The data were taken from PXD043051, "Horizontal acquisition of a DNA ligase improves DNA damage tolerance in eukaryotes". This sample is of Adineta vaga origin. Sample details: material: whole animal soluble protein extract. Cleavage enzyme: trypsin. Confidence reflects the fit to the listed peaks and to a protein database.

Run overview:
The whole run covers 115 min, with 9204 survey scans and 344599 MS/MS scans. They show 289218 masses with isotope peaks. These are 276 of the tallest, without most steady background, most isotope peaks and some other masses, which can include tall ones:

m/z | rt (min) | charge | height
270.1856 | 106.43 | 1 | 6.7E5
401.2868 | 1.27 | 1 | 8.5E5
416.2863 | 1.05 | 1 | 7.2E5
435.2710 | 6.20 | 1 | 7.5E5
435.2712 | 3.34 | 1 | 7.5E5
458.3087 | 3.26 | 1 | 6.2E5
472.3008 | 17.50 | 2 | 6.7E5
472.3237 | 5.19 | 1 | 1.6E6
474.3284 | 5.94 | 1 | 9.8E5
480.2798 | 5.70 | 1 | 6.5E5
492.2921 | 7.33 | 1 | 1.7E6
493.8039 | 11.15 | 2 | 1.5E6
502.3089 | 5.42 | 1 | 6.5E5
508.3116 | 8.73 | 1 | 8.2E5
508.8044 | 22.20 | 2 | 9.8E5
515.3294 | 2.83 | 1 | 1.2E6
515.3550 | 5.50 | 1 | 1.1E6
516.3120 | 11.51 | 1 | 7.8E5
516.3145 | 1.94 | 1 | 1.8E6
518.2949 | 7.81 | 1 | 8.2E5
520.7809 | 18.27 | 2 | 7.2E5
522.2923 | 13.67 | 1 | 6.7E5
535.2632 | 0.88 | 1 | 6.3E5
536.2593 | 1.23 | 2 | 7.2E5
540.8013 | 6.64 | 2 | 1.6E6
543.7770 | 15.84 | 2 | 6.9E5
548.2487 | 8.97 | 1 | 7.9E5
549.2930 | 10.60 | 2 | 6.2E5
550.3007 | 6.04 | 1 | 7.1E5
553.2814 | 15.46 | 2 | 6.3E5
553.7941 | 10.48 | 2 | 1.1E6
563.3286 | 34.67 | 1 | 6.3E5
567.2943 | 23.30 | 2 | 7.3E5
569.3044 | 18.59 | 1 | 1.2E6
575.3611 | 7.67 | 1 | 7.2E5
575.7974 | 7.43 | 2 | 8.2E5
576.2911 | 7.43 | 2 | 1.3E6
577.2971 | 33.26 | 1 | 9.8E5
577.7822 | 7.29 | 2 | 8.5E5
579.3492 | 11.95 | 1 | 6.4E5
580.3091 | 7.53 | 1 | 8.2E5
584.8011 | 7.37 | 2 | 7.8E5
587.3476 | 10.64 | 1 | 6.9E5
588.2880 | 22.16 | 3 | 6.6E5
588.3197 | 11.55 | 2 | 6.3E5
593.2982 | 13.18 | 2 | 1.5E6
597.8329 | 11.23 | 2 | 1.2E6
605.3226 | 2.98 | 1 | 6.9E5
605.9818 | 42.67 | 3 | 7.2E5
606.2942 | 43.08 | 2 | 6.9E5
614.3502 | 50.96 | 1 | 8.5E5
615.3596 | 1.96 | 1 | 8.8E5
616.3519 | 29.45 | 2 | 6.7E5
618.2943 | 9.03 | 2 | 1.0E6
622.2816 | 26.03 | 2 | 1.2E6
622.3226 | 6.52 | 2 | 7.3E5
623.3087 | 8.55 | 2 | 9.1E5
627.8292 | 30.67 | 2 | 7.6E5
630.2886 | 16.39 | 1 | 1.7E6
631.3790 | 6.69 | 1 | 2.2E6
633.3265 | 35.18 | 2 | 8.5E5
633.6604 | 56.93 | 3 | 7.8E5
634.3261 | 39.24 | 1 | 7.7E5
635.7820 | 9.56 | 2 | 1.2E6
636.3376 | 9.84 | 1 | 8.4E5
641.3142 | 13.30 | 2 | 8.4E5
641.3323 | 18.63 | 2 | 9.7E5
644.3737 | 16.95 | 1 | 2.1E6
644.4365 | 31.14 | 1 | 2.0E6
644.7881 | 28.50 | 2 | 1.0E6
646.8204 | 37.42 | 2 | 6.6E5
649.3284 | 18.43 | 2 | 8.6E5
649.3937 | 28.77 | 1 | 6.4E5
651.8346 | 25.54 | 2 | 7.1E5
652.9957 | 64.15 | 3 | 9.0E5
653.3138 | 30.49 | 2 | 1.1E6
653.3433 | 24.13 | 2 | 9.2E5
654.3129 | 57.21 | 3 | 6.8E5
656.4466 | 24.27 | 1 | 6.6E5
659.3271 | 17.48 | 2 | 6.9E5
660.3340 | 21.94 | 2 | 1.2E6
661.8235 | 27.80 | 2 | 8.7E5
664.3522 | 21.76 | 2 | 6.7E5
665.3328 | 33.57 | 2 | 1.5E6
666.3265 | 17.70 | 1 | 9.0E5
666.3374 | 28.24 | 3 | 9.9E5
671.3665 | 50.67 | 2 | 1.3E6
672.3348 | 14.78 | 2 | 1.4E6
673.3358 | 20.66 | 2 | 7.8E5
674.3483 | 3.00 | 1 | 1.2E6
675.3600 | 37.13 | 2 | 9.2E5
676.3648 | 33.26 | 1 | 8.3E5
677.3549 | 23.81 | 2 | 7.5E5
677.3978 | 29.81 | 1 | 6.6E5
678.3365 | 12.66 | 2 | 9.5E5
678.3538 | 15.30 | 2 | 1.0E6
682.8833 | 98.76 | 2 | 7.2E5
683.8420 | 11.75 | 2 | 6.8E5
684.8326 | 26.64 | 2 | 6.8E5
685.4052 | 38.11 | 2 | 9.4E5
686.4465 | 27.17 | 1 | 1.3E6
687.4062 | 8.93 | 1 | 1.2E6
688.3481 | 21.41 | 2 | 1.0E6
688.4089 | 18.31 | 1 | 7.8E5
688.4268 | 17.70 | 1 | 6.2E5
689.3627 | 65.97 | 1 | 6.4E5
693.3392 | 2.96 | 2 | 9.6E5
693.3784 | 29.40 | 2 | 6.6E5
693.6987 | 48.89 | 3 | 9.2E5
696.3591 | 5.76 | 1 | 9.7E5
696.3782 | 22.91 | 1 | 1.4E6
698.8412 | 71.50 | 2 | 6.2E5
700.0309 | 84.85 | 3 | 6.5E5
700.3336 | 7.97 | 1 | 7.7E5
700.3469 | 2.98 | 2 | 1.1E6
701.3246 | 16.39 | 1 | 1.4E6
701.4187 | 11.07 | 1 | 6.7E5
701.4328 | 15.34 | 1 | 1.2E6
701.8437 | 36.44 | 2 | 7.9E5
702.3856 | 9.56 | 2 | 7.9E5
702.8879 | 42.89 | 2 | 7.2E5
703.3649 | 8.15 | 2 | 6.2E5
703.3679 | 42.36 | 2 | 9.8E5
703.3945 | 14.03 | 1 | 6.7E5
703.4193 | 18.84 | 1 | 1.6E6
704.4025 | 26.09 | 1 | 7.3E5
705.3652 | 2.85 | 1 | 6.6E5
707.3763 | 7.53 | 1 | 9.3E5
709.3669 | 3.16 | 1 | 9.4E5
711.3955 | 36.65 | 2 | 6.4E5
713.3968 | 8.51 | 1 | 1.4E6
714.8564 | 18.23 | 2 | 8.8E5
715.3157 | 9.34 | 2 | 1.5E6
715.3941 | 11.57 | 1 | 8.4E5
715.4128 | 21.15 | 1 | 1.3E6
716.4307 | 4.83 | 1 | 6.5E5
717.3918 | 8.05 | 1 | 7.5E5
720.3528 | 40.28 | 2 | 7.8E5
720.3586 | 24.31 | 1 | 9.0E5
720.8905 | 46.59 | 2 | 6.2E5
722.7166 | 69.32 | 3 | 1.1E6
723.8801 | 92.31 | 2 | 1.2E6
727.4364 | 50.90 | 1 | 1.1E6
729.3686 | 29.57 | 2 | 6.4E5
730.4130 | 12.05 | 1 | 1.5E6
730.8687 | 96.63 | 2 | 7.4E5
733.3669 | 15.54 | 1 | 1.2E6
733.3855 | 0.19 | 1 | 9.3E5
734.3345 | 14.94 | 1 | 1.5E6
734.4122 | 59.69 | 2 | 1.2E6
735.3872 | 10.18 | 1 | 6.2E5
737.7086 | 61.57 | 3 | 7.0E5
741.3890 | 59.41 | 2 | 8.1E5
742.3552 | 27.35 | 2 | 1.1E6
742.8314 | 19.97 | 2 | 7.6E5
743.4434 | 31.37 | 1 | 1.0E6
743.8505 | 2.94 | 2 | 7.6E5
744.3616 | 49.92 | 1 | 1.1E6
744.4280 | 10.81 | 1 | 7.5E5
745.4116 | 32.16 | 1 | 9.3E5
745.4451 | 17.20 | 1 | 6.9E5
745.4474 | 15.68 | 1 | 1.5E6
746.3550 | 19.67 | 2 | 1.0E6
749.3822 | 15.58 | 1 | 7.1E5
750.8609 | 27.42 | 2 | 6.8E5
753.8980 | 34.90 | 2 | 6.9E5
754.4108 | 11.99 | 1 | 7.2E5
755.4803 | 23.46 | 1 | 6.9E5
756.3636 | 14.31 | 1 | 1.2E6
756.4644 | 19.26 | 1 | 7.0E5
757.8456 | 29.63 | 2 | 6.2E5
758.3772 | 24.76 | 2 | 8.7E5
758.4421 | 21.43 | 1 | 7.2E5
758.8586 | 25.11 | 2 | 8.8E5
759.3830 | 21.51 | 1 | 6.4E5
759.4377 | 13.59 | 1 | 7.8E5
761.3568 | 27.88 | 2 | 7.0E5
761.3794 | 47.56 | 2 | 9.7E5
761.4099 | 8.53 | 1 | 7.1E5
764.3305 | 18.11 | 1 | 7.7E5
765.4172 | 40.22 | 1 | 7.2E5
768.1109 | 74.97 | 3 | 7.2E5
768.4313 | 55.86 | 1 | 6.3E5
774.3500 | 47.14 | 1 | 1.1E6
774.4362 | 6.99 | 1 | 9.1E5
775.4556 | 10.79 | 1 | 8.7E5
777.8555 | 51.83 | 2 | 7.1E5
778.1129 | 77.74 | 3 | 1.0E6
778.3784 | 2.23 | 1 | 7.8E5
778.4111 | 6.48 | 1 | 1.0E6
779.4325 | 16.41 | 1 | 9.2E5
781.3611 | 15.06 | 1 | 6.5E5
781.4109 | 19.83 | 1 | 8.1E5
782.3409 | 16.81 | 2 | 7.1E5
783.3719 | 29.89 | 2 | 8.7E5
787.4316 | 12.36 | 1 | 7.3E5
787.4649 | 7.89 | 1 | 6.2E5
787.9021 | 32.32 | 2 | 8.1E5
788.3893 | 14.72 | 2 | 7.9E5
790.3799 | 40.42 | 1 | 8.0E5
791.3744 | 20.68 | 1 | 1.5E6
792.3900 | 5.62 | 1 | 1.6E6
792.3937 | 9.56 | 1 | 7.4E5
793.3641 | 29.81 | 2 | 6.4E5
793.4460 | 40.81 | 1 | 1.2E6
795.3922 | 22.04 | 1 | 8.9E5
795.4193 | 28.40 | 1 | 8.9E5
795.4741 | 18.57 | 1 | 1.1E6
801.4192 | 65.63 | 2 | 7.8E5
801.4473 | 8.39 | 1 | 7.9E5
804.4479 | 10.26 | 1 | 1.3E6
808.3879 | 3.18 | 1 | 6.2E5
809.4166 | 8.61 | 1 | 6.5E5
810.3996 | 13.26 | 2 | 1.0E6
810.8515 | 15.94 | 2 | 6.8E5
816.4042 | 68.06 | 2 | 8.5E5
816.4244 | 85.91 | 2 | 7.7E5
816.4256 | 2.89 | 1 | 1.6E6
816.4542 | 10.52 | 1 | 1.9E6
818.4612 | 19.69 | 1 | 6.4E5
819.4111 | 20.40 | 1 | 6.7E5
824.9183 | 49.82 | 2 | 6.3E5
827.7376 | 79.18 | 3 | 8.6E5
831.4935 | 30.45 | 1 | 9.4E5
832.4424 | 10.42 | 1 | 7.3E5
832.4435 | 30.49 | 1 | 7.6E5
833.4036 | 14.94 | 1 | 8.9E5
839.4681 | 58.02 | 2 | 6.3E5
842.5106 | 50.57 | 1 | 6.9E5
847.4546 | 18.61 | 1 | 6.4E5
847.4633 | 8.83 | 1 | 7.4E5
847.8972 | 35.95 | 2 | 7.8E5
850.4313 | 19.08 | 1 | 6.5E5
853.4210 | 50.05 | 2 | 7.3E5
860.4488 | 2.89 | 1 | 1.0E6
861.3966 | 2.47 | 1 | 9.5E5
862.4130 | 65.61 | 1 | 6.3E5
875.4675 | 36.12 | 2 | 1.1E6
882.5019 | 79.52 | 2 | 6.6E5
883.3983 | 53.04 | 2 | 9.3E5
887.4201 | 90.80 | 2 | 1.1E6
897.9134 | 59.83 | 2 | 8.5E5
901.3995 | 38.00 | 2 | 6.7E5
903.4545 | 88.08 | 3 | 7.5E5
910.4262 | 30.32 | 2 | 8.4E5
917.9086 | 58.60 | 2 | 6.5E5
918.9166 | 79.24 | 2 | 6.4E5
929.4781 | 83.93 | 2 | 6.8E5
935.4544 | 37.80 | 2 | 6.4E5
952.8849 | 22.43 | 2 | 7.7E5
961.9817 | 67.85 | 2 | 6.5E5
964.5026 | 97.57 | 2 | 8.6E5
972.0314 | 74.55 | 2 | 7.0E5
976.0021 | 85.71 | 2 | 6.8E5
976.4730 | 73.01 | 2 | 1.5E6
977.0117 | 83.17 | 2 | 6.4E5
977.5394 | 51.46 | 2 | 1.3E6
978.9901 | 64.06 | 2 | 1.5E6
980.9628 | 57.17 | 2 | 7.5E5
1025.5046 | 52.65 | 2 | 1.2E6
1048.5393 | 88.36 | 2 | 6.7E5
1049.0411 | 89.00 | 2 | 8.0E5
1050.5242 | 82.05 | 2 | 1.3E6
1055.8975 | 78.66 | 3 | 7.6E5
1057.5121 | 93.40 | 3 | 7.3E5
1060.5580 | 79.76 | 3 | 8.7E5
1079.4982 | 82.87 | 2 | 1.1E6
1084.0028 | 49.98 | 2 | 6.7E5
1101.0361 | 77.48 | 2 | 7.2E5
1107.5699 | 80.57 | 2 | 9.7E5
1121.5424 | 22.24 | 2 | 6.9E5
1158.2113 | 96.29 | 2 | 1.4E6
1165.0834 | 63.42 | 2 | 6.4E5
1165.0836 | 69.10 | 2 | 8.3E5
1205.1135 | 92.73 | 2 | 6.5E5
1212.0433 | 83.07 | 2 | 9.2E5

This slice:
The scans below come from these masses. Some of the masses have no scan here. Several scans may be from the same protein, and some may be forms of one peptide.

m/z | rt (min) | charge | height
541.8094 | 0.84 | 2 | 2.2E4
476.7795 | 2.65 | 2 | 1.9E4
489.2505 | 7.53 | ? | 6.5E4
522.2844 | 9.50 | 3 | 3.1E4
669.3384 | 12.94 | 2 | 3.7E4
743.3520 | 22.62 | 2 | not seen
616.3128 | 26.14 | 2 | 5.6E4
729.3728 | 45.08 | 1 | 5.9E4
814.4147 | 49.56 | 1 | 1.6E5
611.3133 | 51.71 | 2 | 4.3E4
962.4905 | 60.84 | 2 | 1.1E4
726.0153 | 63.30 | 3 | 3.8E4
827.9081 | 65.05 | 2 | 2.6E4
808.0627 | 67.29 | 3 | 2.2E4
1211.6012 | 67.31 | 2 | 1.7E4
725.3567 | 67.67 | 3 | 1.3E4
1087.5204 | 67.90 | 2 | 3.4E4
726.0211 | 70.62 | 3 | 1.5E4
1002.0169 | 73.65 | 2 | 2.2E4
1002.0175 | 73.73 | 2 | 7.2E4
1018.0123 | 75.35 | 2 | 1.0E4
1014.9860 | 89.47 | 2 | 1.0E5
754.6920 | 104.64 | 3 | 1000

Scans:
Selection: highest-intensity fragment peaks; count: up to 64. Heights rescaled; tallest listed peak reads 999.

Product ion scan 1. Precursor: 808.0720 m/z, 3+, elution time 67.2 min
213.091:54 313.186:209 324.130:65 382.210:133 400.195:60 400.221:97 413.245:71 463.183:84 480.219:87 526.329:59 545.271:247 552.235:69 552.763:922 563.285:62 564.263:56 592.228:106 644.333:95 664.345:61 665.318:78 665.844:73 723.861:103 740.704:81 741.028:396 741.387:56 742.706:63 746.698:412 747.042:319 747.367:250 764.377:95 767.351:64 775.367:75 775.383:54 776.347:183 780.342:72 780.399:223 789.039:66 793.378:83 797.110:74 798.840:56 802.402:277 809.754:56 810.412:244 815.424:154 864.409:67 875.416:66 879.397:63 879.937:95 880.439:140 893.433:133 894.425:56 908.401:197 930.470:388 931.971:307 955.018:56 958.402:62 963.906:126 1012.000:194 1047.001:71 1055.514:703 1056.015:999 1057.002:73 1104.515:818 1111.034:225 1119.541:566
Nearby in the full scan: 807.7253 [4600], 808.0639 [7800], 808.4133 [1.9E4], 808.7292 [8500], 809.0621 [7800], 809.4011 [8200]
Likeliest peptide: AIQSYTEALDLLPQDDDKSTAK (0.99)
Protein: PLAT domain-containing protein (XAT740_LOCUS1242, A0A813QH32, Adineta ricciae)
Peak labels:
* 764.377 = y7
* 879.397 = y8
* 1104.515 = y10
* 552.763 = y10(2+)
* 665.844 = y12(2+)
* 815.424 = y15(2+)
* 879.937 = y16(2+)
* 930.470 = y17(2+)
* 1012.000 = y18(2+)
* 1055.514 = y19(2+)
* 1119.541 = y20(2+)
* 746.698 = y20(3+)
* 313.186 = b3
* 400.221 = b4
* 563.285 = b5
* 793.378 = b7
* 864.409 = b8
* 747.367 = y7-NH3
* 1047.001 = y19-NH3(2+)
* 1111.034 = y20-NH3(2+)
* 382.210 = b4-H2O
* 545.271 = b5-H2O
* 775.367 = b7-H2O
* 776.347 = b7-NH3
* 802.402 = p-NH3(3+)
* 880.439 = y16(2+) isotope
* 1056.015 = y19(2+) isotope

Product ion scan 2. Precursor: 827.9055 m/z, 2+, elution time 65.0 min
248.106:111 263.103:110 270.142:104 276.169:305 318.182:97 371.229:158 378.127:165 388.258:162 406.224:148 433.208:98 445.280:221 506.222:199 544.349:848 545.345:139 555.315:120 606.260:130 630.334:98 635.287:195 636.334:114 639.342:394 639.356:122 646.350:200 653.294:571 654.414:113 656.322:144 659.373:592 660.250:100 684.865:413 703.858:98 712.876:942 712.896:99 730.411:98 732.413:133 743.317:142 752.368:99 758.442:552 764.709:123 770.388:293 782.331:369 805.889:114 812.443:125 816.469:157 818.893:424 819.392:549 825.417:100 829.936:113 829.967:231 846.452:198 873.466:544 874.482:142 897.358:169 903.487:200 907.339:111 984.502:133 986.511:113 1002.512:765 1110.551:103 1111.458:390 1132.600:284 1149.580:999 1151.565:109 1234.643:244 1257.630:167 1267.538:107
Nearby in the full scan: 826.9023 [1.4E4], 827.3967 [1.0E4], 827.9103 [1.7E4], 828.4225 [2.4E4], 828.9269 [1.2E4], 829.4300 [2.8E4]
Likeliest peptide: DDFKFT(fo)DVDVGQLK (0.90)
Protein: a variant or close relative of PLAT domain-containing protein (XAT740_LOCUS1242, A0A813QH32, Adineta ricciae)
Peak labels:
* 388.258 = y3
* 445.280 = y4
* 544.349 = y5
* 659.373 = y6
* 758.442 = y7
* 873.466 = y8
* 1002.512 = y9
* 1149.580 = y10
* 639.342 = y11(2+)
* 712.876 = y12(2+)
* 770.388 = y13(2+)
* 378.127 = b3
* 506.222 = b4
* 653.294 = b5
* 782.331 = b6
* 897.358 = b7
* 1111.458 = b9
* 1267.538 = b11
* 371.229 = y3-NH3
* 984.502 = y9-H2O
* 630.334 = y11-H2O(2+)
* 635.287 = b5-H2O
* 818.893 = p-H2O(2+)
* 819.392 = p-NH3(2+)
* 263.103 = internal-DF
* 276.169 = internal-FK

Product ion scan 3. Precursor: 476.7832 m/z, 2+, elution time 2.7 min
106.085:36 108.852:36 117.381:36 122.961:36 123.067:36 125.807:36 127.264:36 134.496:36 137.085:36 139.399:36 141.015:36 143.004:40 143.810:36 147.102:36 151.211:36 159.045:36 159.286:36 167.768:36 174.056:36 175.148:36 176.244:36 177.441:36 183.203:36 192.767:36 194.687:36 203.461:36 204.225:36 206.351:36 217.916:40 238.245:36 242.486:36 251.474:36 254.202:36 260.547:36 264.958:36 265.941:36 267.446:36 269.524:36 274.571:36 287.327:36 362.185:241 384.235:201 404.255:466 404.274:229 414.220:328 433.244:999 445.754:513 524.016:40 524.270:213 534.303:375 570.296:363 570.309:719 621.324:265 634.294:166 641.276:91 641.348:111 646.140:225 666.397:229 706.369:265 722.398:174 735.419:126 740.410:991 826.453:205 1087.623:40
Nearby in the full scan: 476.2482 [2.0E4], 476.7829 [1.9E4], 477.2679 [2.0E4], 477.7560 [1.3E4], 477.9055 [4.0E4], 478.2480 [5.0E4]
Likeliest peptide: VLVAHSQAK (0.60)
Protein: a variant or close relative of PLAT domain-containing protein (XAT740_LOCUS1242, A0A813QH32, Adineta ricciae), if the peptide is right
Peak labels:
* 433.244 = y4
* 570.309 = y5
* 641.348 = y6
* 740.410 = y7
* 735.419 = b7
* 722.398 = y7-H2O

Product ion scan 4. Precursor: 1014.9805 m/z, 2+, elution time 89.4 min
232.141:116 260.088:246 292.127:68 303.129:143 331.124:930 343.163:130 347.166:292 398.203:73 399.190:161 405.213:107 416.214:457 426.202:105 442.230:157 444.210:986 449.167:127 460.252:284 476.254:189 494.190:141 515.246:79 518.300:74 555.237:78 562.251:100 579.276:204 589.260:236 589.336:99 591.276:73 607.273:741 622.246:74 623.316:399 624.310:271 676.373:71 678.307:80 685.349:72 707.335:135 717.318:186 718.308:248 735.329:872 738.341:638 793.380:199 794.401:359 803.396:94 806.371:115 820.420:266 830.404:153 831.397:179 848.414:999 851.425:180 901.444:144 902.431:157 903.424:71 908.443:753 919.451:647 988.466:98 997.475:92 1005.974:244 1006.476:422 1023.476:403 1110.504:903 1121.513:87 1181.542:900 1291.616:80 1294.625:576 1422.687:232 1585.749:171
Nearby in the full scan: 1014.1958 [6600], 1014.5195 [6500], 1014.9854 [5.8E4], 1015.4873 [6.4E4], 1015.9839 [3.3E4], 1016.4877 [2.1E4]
Likeliest peptide: SGDAIYQLASDGIDYLDGR (0.99)
Protein: PLAT domain-containing protein (XAT740_LOCUS1242, A0A813QH32, Adineta ricciae)
Peak labels:
* 232.141 = y2
* 347.166 = y3
* 460.252 = y4
* 623.316 = y5
* 738.341 = y6
* 851.425 = y7
* 908.443 = y8
* 1023.476 = y9
* 1110.504 = y10
* 1181.542 = y11
* 591.276 = y11(2+)
* 1294.625 = y12
* 1422.687 = y13
* 1585.749 = y14
* 793.380 = y14(2+)
* 260.088 = b3
* 331.124 = b4
* 444.210 = b5
* 607.273 = b6
* 735.329 = b7
* 848.414 = b8
* 919.451 = b9
* 1006.476 = b10
* 1121.513 = b11
* 1291.616 = b13
* 426.202 = b5-H2O
* 589.260 = b6-H2O
* 717.318 = b7-H2O
* 718.308 = b7-NH3
* 830.404 = b8-H2O
* 831.397 = b8-NH3
* 901.444 = b9-H2O
* 902.431 = b9-NH3
* 988.466 = b10-H2O
* 303.129 = a4
* 416.214 = a5
* 579.276 = a6
* 707.335 = a7
* 820.420 = a8
* 1005.974 = p-H2O(2+)
* 292.127 = internal-YQ
* 405.213 = internal-IYQ
* 476.254 = internal-AIYQ
* 518.300 = internal-IYQL

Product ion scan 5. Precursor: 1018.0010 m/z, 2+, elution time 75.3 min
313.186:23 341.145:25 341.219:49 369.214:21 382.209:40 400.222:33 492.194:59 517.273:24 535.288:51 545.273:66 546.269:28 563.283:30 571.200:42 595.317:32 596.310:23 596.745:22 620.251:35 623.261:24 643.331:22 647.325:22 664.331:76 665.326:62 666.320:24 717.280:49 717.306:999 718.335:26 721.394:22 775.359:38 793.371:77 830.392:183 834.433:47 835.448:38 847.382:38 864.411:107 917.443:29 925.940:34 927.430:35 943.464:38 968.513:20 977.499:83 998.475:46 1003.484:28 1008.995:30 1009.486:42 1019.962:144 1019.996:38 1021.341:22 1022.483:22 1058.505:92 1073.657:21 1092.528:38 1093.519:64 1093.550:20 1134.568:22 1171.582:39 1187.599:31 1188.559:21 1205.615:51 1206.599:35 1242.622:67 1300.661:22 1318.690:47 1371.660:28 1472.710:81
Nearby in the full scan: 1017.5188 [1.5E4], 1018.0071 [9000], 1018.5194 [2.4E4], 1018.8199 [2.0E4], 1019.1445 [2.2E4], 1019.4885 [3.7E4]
Relative to scan 1, this peptide measures about 387.21 Da lighter. Shared peaks include that scan's b3, b4, b5, b7 and b8. Moved by the same mass, divided by the ion's charge: that scan's y8 to 492.194 (y4 here), y10 to 717.306 (y6 here), y20(2+) to 925.940 (y16(2+) here).
Likeliest peptide: AIQSYTEALDLLPQDDDK (0.99)
Protein: PLAT domain-containing protein (XAT740_LOCUS1242, A0A813QH32, Adineta ricciae)
Peak labels:
* 492.194 = y4
* 620.251 = y5
* 717.306 = y6
* 830.392 = y7
* 943.464 = y8
* 1058.505 = y9
* 1171.582 = y10
* 1242.622 = y11
* 1371.660 = y12
* 1472.710 = y13
* 925.940 = y16(2+)
* 313.186 = b3
* 400.222 = b4
* 563.283 = b5
* 664.331 = b6
* 793.371 = b7
* 864.411 = b8
* 977.499 = b9
* 1092.528 = b10
* 1205.615 = b11
* 1318.690 = b12
* 382.209 = b4-H2O
* 545.273 = b5-H2O
* 775.359 = b7-H2O
* 847.382 = b8-NH3
* 1187.599 = b11-H2O
* 1188.559 = b11-NH3
* 1300.661 = b12-H2O
* 535.288 = a5
* 1008.995 = p-H2O(2+)
* 1009.486 = p-NH3(2+)
* 341.145 = internal-PQD
* 571.200 = internal-PQDDD

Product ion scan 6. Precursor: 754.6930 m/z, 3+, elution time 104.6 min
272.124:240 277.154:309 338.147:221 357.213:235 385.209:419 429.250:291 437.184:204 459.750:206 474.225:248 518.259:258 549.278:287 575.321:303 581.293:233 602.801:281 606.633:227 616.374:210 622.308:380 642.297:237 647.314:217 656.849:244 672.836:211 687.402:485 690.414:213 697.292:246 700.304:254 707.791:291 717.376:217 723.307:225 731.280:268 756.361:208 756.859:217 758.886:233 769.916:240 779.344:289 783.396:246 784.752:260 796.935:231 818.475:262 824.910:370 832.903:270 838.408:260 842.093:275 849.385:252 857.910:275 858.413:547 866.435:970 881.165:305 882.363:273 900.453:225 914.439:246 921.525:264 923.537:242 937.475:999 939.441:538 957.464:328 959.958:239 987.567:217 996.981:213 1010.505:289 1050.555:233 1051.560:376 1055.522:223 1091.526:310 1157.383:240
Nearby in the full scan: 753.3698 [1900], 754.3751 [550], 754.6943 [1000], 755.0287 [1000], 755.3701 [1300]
Likeliest peptide: AEALYAMGEFELALMFYHR (0.90)
Protein: PLAT domain-containing protein (XAT740_LOCUS1242, A0A813QH32, Adineta ricciae)
Peak labels:
* 622.308 = y4
* 866.435 = y6
* 937.475 = y7
* 1050.555 = y8
* 857.910 = y14(2+)
* 939.441 = y15(2+)
* 272.124 = b3
* 385.209 = b4
* 581.293 = y9-H2O(2+)
* 849.385 = y14-NH3(2+)
* 357.213 = a4
* 429.250 = internal-LALM
* 858.413 = y14(2+) isotope

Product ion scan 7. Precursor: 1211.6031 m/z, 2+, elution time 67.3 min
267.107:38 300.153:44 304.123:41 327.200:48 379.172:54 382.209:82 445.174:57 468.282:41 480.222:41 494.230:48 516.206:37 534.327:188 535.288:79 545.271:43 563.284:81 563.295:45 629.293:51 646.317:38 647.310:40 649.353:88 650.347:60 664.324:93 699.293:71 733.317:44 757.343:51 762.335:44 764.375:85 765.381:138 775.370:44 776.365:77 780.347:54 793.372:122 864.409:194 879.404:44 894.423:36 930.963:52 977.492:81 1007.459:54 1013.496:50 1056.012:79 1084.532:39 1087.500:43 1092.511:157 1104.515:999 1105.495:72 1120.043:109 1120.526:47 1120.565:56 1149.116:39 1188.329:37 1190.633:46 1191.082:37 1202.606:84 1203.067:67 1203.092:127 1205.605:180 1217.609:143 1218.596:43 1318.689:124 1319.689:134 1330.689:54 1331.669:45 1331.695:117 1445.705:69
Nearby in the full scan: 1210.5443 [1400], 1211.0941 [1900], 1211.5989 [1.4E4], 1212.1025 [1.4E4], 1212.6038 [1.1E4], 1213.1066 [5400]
Same neutral mass as scan 1, in a different charge state and at about the same time. Recurring here: that scan's b5, b7, b8, y7, y8 and y10.
Likeliest peptide: AIQSYTEALDLLPQDDDKSTAK (0.99)
Protein: PLAT domain-containing protein (XAT740_LOCUS1242, A0A813QH32, Adineta ricciae)
Peak labels:
* 534.327 = y5
* 649.353 = y6
* 764.375 = y7
* 879.404 = y8
* 1007.459 = y9
* 1104.515 = y10
* 1217.609 = y11
* 1330.689 = y12
* 1445.705 = y13
* 563.284 = b5
* 664.324 = b6
* 793.372 = b7
* 864.409 = b8
* 977.492 = b9
* 1092.511 = b10
* 1205.605 = b11
* 1318.689 = b12
* 1087.500 = y10-NH3
* 382.209 = b4-H2O
* 545.271 = b5-H2O
* 646.317 = b6-H2O
* 647.310 = b6-NH3
* 775.370 = b7-H2O
* 535.288 = a5
* 765.381 = a7
* 1202.606 = p-H2O(2+)
* 1203.092 = p-NH3(2+)
* 300.153 = internal-ALD
* 699.293 = internal-PQDDDK
* 1319.689 = b12 isotope

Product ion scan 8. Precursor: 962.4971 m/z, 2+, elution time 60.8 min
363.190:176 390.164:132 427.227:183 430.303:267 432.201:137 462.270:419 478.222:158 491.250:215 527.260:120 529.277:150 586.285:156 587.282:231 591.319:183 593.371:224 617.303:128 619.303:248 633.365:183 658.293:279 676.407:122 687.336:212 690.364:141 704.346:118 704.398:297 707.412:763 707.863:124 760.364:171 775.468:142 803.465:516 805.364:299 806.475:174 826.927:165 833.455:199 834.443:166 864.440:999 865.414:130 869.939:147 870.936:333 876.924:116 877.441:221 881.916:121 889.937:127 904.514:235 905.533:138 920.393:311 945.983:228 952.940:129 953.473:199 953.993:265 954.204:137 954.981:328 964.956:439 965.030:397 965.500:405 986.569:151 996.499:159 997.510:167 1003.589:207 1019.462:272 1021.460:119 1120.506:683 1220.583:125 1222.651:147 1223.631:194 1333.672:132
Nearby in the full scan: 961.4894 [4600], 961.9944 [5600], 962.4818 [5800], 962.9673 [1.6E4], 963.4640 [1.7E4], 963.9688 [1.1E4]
Likeliest peptide: no confident match

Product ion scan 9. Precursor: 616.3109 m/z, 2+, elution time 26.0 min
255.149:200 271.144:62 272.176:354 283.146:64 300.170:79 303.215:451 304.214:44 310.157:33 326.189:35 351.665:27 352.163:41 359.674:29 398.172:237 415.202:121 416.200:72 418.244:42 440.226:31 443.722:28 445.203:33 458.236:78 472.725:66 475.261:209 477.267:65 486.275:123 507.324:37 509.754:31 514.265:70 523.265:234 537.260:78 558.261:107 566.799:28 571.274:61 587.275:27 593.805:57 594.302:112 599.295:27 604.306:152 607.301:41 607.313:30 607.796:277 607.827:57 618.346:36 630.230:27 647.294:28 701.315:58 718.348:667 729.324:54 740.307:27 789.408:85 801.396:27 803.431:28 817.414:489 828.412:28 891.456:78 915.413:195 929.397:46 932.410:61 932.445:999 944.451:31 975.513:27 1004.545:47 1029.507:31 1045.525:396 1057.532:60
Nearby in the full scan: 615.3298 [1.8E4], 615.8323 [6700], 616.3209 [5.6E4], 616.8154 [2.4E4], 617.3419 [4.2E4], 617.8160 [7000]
Likeliest peptide: WLDRGEGDKR (0.95)
Protein: a variant or close relative of PLAT domain-containing protein (XAT740_LOCUS1242, A0A813QH32, Adineta ricciae)
Peak labels:
* 303.215 = y2
* 418.244 = y3
* 475.261 = y4
* 604.306 = y5
* 817.414 = y7
* 932.445 = y8
* 1045.525 = y9
* 523.265 = y9(2+)
* 300.170 = b2
* 415.202 = b3
* 929.397 = b8
* 458.236 = y4-NH3
* 587.275 = y5-NH3
* 915.413 = y8-NH3
* 514.265 = y9-H2O(2+)
* 272.176 = a2
* 607.301 = p-H2O(2+)
* 607.796 = p-NH3(2+)

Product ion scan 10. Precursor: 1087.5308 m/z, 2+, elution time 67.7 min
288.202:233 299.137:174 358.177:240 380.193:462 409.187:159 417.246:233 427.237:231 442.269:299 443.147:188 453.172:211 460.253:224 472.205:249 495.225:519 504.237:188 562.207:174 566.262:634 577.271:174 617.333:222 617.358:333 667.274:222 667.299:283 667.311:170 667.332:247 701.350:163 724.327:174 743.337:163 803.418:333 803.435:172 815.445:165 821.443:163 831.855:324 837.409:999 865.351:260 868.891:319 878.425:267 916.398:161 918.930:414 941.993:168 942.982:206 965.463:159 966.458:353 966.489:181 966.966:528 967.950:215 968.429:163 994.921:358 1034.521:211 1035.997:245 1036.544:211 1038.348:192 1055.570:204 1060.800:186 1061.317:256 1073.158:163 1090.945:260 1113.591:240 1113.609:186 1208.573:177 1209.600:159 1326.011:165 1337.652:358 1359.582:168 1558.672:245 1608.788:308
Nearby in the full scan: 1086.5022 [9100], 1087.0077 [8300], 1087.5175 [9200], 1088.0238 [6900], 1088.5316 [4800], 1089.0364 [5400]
Likeliest peptide: unknown

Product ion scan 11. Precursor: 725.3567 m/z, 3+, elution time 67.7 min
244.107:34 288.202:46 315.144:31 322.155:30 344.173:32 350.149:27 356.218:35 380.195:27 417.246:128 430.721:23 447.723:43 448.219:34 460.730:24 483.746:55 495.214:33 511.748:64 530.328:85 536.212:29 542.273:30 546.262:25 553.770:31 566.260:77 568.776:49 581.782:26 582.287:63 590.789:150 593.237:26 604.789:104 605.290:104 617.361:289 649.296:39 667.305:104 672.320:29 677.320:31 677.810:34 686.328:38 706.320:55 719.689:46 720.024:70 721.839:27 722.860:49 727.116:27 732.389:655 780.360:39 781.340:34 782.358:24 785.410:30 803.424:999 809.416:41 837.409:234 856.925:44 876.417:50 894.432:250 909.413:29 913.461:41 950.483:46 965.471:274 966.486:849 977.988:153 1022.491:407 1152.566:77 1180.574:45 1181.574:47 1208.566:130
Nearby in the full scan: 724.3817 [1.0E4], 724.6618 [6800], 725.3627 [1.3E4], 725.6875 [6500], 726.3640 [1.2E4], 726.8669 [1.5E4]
Likeliest peptide: unknown

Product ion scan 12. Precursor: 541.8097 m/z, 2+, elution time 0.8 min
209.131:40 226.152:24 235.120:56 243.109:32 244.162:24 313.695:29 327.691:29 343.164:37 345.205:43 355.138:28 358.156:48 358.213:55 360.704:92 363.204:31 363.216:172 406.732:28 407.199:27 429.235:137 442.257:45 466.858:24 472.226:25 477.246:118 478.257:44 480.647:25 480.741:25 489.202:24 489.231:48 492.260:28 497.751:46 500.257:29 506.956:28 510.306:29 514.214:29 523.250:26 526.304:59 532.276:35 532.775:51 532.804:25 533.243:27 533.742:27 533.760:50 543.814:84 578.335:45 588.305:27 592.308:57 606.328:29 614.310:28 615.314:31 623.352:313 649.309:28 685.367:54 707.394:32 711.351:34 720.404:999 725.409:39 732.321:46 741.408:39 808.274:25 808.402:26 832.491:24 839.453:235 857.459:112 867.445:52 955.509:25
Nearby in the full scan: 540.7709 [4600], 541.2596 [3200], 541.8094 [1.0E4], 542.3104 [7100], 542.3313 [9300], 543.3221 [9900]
Likeliest peptide: KPHPPPANPK (0.98)
Protein: a variant or close relative of PLAT domain-containing protein (XAT740_LOCUS1242, A0A813QH32, Adineta ricciae)
Peak labels:
* 244.162 = y2
* 358.213 = y3
* 526.304 = y5
* 623.352 = y6
* 720.404 = y7
* 360.704 = y7(2+)
* 857.459 = y8
* 429.235 = y8(2+)
* 226.152 = b2
* 363.216 = b3
* 327.691 = b6(2+)
* 725.409 = b7
* 363.204 = b7(2+)
* 839.453 = b8
* 606.328 = y6-NH3
* 209.131 = b2-NH3
* 345.205 = b3-H2O
* 442.257 = b4-H2O
* 707.394 = b7-H2O
* 532.804 = p-H2O(2+)
* 235.120 = internal-PH
* 477.246 = internal-PPPAN

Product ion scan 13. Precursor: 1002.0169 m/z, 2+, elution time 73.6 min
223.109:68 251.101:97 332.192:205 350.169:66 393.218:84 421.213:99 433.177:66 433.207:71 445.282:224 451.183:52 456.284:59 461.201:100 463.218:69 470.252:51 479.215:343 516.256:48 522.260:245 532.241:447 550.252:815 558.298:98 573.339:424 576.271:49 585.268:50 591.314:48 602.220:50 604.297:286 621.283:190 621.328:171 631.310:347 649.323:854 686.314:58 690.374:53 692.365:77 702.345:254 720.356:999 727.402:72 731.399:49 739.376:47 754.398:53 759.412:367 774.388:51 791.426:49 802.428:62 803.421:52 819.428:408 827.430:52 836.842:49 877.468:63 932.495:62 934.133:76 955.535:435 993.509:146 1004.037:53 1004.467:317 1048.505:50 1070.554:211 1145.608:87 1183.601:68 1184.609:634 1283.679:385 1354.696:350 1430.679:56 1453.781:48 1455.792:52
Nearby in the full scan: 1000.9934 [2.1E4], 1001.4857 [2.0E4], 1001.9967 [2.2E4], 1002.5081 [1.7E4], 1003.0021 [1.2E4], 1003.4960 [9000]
Likeliest peptide: SYVEAVAVNDPVWQLNAK (0.99)
Protein: a variant or close relative of PLAT domain-containing protein (XAT740_LOCUS1242, A0A813QH32, Adineta ricciae)
Peak labels:
* 332.192 = y3
* 445.282 = y4
* 573.339 = y5
* 759.412 = y6
* 955.535 = y8
* 1070.554 = y9
* 1184.609 = y10
* 1283.679 = y11
* 1354.696 = y12
* 1453.781 = y13
* 727.402 = y13(2+)
* 827.430 = y15(2+)
* 251.101 = b2
* 350.169 = b3
* 479.215 = b4
* 550.252 = b5
* 649.323 = b6
* 720.356 = b7
* 819.428 = b8
* 1048.505 = b10
* 1430.679 = b13
* 754.398 = y14-NH3(2+)
* 461.201 = b4-H2O
* 532.241 = b5-H2O
* 631.310 = b6-H2O
* 702.345 = b7-H2O
* 223.109 = a2
* 621.328 = a6
* 692.365 = a7
* 791.426 = a8
* 993.509 = p-NH3(2+)
* 463.218 = internal-YVEA

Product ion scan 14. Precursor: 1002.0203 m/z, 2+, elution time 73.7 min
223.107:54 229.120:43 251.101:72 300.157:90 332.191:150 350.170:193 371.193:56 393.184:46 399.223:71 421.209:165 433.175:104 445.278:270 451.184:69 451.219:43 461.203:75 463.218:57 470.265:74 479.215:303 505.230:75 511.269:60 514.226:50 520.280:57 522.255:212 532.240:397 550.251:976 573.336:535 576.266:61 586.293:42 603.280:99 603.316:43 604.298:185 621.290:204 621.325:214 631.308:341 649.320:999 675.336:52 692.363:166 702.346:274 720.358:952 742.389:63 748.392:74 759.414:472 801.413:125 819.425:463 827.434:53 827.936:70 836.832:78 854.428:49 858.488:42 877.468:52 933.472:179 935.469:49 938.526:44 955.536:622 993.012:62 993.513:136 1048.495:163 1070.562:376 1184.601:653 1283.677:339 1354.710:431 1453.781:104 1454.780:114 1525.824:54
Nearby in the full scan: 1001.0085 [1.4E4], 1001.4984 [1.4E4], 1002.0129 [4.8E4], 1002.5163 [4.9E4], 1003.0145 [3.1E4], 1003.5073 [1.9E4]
The same precursor as scan 13 and at about the same time. Shared peaks include scan 13's y6, y8, y9, y10, y11, y12, y13 and y15(2+).
Likeliest peptide: SYVEAVAVNDPVWQLNAK (0.99)
Protein: a variant or close relative of PLAT domain-containing protein (XAT740_LOCUS1242, A0A813QH32, Adineta ricciae)
Peak labels:
* 332.191 = y3
* 445.278 = y4
* 573.336 = y5
* 759.414 = y6
* 858.488 = y7
* 955.536 = y8
* 1070.562 = y9
* 1184.601 = y10
* 1283.677 = y11
* 1354.710 = y12
* 1453.781 = y13
* 827.434 = y15(2+)
* 251.101 = b2
* 350.170 = b3
* 479.215 = b4
* 550.251 = b5
* 649.320 = b6
* 720.358 = b7
* 819.425 = b8
* 933.472 = b9
* 1048.495 = b10
* 742.389 = y6-NH3
* 461.203 = b4-H2O
* 532.240 = b5-H2O
* 631.308 = b6-H2O
* 702.346 = b7-H2O
* 801.413 = b8-H2O
* 223.107 = a2
* 451.219 = a4
* 522.255 = a5
* 621.325 = a6
* 692.363 = a7
* 993.012 = p-H2O(2+)
* 229.120 = internal-VE
* 300.157 = internal-VEA
* 371.193 = internal-EAVA
* 399.223 = internal-VEAV
* 463.218 = internal-YVEA
* 511.269 = internal-PVWQ
* 827.936 = y15(2+) isotope
* 993.513 = p-H2O(2+) isotope
* 1454.780 = y13 isotope

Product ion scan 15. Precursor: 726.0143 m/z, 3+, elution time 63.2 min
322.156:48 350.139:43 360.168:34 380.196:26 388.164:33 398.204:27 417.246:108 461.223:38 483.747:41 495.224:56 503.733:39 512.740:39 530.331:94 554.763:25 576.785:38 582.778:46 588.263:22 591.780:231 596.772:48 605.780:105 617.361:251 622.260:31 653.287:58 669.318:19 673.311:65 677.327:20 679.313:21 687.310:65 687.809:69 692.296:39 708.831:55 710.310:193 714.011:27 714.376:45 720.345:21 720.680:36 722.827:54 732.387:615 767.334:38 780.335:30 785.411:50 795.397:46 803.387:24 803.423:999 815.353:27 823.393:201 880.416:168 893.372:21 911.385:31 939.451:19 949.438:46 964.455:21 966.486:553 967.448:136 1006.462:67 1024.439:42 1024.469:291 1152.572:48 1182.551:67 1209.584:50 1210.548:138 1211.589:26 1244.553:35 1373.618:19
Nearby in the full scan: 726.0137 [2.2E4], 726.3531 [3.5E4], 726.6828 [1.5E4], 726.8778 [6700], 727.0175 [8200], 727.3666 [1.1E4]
Likeliest peptide: no peptide assigned

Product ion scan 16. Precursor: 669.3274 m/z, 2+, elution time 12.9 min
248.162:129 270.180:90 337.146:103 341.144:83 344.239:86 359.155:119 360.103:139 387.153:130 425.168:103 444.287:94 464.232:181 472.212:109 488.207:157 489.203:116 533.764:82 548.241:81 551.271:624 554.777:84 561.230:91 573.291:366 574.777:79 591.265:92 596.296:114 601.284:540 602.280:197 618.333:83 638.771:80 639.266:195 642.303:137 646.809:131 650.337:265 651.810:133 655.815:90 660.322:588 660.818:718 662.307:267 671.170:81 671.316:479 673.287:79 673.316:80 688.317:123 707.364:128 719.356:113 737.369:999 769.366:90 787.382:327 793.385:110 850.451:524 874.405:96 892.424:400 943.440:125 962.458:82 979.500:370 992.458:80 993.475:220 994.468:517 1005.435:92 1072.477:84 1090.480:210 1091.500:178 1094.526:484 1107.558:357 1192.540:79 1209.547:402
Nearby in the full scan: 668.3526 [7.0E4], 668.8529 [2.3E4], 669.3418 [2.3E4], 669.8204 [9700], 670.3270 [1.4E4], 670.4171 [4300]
Likeliest peptide: KDDEISVSSETK (0.99)
Protein: PLAT domain-containing protein (XAT740_LOCUS1242, A0A813QH32, Adineta ricciae)
Peak labels:
* 248.162 = y2
* 464.232 = y4
* 551.271 = y5
* 650.337 = y6
* 737.369 = y7
* 850.451 = y8
* 979.500 = y9
* 1094.526 = y10
* 1209.547 = y11
* 359.155 = b3
* 488.207 = b4
* 601.284 = b5
* 688.317 = b6
* 787.382 = b7
* 874.405 = b8
* 1090.480 = b10
* 719.356 = y7-H2O
* 962.458 = y9-NH3
* 1192.540 = y11-NH3
* 341.144 = b3-H2O
* 769.366 = b7-H2O
* 943.440 = b9-H2O
* 1072.477 = b10-H2O
* 573.291 = a5
* 660.322 = p-H2O(2+)
* 660.818 = p-NH3(2+)
* 360.103 = internal-DDE

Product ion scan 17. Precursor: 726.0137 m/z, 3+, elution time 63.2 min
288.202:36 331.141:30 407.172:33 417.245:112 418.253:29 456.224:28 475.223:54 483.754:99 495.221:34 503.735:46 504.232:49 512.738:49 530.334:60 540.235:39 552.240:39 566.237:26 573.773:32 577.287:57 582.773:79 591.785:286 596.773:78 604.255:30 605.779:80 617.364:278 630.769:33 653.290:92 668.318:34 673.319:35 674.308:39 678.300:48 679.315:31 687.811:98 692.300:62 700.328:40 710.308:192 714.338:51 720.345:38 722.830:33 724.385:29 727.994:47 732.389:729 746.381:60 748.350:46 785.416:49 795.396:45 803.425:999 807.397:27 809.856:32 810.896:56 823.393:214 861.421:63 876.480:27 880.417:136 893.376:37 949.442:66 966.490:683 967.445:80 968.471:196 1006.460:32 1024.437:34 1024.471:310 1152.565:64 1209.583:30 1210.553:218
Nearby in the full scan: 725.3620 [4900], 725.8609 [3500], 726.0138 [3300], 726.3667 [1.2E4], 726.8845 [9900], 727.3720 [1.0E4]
Likeliest peptide: no peptide assigned

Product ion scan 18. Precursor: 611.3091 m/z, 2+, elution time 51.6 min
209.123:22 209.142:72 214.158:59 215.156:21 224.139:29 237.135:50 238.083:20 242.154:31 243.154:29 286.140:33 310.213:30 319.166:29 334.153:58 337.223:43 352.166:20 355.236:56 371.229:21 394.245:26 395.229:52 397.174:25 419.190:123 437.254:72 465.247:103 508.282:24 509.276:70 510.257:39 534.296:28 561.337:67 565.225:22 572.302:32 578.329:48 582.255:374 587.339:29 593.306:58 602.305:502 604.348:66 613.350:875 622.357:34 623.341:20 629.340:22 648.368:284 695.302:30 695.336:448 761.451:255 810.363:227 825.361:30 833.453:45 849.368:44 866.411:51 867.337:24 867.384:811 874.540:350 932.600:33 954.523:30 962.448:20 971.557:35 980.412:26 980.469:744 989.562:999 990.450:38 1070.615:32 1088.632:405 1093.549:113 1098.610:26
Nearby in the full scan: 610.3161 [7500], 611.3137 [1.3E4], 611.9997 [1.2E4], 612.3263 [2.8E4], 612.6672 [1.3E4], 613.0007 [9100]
Likeliest peptide: QLLGDLYEDR (0.99)
Protein: PLAT domain-containing protein (XAT740_LOCUS1242, A0A813QH32, Adineta ricciae)
Peak labels:
* 419.190 = y3
* 582.255 = y4
* 695.336 = y5
* 810.363 = y6
* 867.384 = y7
* 980.469 = y8
* 1093.549 = y9
* 242.154 = b2
* 355.236 = b3
* 565.225 = y4-NH3
* 397.174 = y6-NH3(2+)
* 849.368 = y7-H2O
* 962.448 = y8-H2O
* 224.139 = b2-H2O
* 337.223 = b3-H2O
* 394.245 = b4-H2O
* 395.229 = b4-NH3
* 509.276 = b5-H2O
* 510.257 = b5-NH3
* 622.357 = b6-H2O
* 623.341 = b6-NH3
* 214.158 = a2
* 602.305 = p-H2O(2+)
* 286.140 = internal-LGD

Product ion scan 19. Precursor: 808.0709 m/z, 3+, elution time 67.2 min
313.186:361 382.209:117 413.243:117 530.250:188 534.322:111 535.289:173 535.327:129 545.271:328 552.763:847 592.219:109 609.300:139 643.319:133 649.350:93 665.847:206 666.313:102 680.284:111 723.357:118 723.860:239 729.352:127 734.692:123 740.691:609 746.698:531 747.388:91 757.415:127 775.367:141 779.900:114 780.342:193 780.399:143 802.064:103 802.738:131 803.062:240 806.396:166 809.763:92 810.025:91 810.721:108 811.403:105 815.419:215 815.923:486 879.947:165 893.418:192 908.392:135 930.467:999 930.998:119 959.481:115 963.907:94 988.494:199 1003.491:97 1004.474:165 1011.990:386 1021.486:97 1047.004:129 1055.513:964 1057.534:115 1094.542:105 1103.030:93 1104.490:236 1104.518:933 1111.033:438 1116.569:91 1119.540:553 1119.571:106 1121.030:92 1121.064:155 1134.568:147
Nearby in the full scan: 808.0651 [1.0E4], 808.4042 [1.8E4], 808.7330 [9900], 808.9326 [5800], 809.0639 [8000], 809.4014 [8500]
Same neutral mass as scan 7, in a different charge state and at about the same time. Shared peaks include scan 7's y5, y6 and y10.
Likeliest peptide: AIQSYTEALDLLPQDDDKSTAK (0.99)
Protein: PLAT domain-containing protein (XAT740_LOCUS1242, A0A813QH32, Adineta ricciae)
Peak labels:
* 534.322 = y5
* 649.350 = y6
* 1104.518 = y10
* 552.763 = y10(2+)
* 609.300 = y11(2+)
* 665.847 = y12(2+)
* 723.357 = y13(2+)
* 779.900 = y14(2+)
* 815.419 = y15(2+)
* 879.947 = y16(2+)
* 930.467 = y17(2+)
* 1011.990 = y18(2+)
* 1055.513 = y19(2+)
* 1119.540 = y20(2+)
* 746.698 = y20(3+)
* 313.186 = b3
* 1103.030 = b20(2+)
* 1003.491 = y18-NH3(2+)
* 1047.004 = y19-NH3(2+)
* 1111.033 = y20-NH3(2+)
* 382.209 = b4-H2O
* 545.271 = b5-H2O
* 775.367 = b7-H2O
* 959.481 = b9-H2O
* 802.064 = p-H2O(3+)
* 780.399 = y14(2+) isotope

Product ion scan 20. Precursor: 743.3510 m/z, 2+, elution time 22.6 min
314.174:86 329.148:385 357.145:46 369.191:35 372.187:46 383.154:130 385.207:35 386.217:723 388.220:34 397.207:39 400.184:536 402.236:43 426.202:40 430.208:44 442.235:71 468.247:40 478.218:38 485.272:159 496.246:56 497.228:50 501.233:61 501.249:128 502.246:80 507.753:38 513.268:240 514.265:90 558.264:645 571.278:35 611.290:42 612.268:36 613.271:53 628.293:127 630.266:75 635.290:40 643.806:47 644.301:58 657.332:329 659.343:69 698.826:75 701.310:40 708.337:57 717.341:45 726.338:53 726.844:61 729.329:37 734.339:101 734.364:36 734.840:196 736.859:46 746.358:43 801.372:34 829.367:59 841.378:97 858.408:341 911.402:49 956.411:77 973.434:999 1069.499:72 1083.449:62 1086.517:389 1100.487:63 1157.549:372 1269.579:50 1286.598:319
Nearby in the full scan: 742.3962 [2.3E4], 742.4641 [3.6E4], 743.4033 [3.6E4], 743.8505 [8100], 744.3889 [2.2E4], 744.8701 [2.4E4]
Likeliest peptide: AQEAIDNSVGDPNR (0.99)
Protein: PLAT domain-containing protein (XAT740_LOCUS1242, A0A813QH32, Adineta ricciae)
Peak labels:
* 386.217 = y3
* 501.249 = y4
* 558.264 = y5
* 657.332 = y6
* 858.408 = y8
* 973.434 = y9
* 1086.517 = y10
* 1157.549 = y11
* 1286.598 = y12
* 643.806 = y12(2+)
* 329.148 = b3
* 400.184 = b4
* 513.268 = b5
* 628.293 = b6
* 829.367 = b8
* 1100.487 = b11
* 369.191 = y3-NH3
* 841.378 = y8-NH3
* 956.411 = y9-NH3
* 478.218 = y9-H2O(2+)
* 1069.499 = y10-NH3
* 1269.579 = y12-NH3
* 635.290 = y12-NH3(2+)
* 698.826 = y13-H2O(2+)
* 383.154 = b4-NH3
* 496.246 = b5-NH3
* 911.402 = b9-NH3
* 1083.449 = b11-NH3
* 372.187 = a4
* 485.272 = a5
* 801.372 = a8
* 734.339 = p-H2O(2+)
* 734.840 = p-NH3(2+)

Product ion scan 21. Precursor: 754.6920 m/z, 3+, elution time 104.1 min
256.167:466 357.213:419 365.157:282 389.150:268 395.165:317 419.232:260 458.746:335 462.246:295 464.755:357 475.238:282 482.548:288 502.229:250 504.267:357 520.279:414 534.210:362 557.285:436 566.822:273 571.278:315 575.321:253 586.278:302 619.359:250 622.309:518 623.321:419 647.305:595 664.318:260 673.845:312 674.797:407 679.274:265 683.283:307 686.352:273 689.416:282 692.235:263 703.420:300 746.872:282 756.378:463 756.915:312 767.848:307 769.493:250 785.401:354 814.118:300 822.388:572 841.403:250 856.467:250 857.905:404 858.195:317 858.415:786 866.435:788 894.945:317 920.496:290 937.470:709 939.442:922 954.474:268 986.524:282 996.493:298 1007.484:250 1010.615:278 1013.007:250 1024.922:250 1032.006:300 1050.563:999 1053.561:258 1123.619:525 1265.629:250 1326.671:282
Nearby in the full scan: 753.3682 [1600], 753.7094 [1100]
The same precursor as scan 6. The peaks in common include scan 6's y4, y6, y7, y8, y14(2+) and y15(2+).
Likeliest peptide: AEALYAMGEFELALMFYHR (0.99)
Protein: PLAT domain-containing protein (XAT740_LOCUS1242, A0A813QH32, Adineta ricciae)
Peak labels:
* 475.238 = y3
* 622.309 = y4
* 866.435 = y6
* 937.470 = y7
* 1050.563 = y8
* 1326.671 = y10
* 822.388 = y13(2+)
* 857.905 = y14(2+)
* 939.442 = y15(2+)
* 389.150 = internal-AMGE
* 419.232 = internal-ALYA

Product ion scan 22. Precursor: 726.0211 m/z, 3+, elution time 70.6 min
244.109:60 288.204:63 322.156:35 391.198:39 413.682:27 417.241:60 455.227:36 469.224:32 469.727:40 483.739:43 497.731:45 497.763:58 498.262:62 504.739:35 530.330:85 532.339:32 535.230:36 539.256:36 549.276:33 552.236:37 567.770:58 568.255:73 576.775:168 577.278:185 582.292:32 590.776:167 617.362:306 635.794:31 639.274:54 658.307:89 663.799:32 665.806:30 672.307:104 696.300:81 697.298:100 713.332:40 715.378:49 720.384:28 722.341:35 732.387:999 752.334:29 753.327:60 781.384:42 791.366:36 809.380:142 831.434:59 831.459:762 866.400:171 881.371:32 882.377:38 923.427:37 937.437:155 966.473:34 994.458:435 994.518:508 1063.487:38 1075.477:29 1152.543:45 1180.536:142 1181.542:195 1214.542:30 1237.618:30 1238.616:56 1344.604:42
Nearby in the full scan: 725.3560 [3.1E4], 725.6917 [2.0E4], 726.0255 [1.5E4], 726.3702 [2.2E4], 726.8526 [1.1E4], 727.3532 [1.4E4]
Likeliest peptide: IEHDGAGMGAGWYVDSIEIR (0.90)
Protein: a variant or close relative of PLAT domain-containing protein (XAT740_LOCUS1242, A0A813QH32, Adineta ricciae)
Peak labels:
* 288.204 = y2
* 417.241 = y3
* 530.330 = y4
* 617.362 = y5
* 732.387 = y6
* 831.459 = y7
* 994.518 = y8
* 497.763 = y8(2+)
* 1237.618 = y10
* 552.236 = b5
* 582.292 = y9-NH3(2+)
* 244.109 = internal-GW
* 498.262 = y8(2+) isotope

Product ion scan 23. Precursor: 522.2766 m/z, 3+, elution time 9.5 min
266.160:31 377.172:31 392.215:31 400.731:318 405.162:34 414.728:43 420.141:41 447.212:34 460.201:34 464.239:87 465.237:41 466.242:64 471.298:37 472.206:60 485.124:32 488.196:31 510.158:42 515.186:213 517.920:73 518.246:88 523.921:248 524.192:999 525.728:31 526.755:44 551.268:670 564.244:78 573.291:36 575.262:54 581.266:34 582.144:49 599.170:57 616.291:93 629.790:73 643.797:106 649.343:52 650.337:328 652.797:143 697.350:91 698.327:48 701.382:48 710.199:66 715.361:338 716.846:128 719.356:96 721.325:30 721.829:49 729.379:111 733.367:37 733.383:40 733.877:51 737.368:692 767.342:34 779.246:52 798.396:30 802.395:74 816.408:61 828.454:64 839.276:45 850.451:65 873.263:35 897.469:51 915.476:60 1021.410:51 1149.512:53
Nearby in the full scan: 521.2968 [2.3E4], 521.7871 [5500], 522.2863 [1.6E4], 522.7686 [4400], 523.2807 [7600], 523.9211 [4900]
Against scan 16, the neutral mass is about 227.17 Da heavier. Recurring here: that scan's y4, y5, y6, y7 and y8. Shifted by that mass: that scan's b4 to 715.361 (b6 here), b5 to 828.454 (b7 here), b6 to 915.476 (b8 here).
Likeliest peptide: VKKDDEISVSSETK (0.99)
Protein: PLAT domain-containing protein (XAT740_LOCUS1242, A0A813QH32, Adineta ricciae)
Peak labels:
* 464.239 = y4
* 551.268 = y5
* 650.337 = y6
* 737.368 = y7
* 850.451 = y8
* 733.367 = y13(2+)
* 471.298 = b4
* 715.361 = b6
* 828.454 = b7
* 414.728 = b7(2+)
* 915.476 = b8
* 447.212 = y4-NH3
* 719.356 = y7-H2O
* 697.350 = b6-H2O
* 698.327 = b6-NH3
* 897.469 = b8-H2O
* 405.162 = internal-SSET
* 488.196 = internal-KDDE

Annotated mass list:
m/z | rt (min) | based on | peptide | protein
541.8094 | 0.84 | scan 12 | KPHPPPANPK | a variant or close relative of PLAT domain-containing protein (A0A813QH32)
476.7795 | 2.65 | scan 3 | VLVAHSQAK (uncertain) | a variant or close relative of PLAT domain-containing protein (A0A813QH32), if the peptide is right
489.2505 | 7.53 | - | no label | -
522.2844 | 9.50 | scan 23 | VKKDDEISVSSETK | PLAT domain-containing protein (A0A813QH32)
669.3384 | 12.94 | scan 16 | KDDEISVSSETK | PLAT domain-containing protein (A0A813QH32)
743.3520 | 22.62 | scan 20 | AQEAIDNSVGDPNR | PLAT domain-containing protein (A0A813QH32)
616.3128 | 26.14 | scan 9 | WLDRGEGDKR | a variant or close relative of PLAT domain-containing protein (A0A813QH32)
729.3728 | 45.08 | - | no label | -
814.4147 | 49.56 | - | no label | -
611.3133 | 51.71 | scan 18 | QLLGDLYEDR | PLAT domain-containing protein (A0A813QH32)
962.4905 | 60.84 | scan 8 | no label | -
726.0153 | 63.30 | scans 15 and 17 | no label | -
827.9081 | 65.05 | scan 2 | DDFKFT(fo)DVDVGQLK | a variant or close relative of PLAT domain-containing protein (A0A813QH32)
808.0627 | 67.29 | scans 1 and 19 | AIQSYTEALDLLPQDDDKSTAK | PLAT domain-containing protein (A0A813QH32)
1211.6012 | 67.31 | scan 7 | AIQSYTEALDLLPQDDDKSTAK | PLAT domain-containing protein (A0A813QH32)
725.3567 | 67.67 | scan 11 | no label | -
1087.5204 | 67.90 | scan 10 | no label | -
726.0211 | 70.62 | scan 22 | IEHDGAGMGAGWYVDSIEIR | a variant or close relative of PLAT domain-containing protein (A0A813QH32)
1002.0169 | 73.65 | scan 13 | SYVEAVAVNDPVWQLNAK | a variant or close relative of PLAT domain-containing protein (A0A813QH32)
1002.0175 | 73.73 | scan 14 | SYVEAVAVNDPVWQLNAK | a variant or close relative of PLAT domain-containing protein (A0A813QH32)
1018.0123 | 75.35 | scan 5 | AIQSYTEALDLLPQDDDK | PLAT domain-containing protein (A0A813QH32)
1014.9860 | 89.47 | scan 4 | SGDAIYQLASDGIDYLDGR | PLAT domain-containing protein (A0A813QH32)
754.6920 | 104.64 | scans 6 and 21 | AEALYAMGEFELALMFYHR | PLAT domain-containing protein (A0A813QH32)

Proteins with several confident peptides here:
- Scans 1, 2, 4, 5, 6, 7, 9, 12, 13, 14, 16, 18, 19, 20, 21, 22 and 23: 13 peptides of PLAT domain-containing protein (XAT740_LOCUS1242, A0A813QH32, Adineta ricciae) or of its close relatives. Scan 3 may belong here too.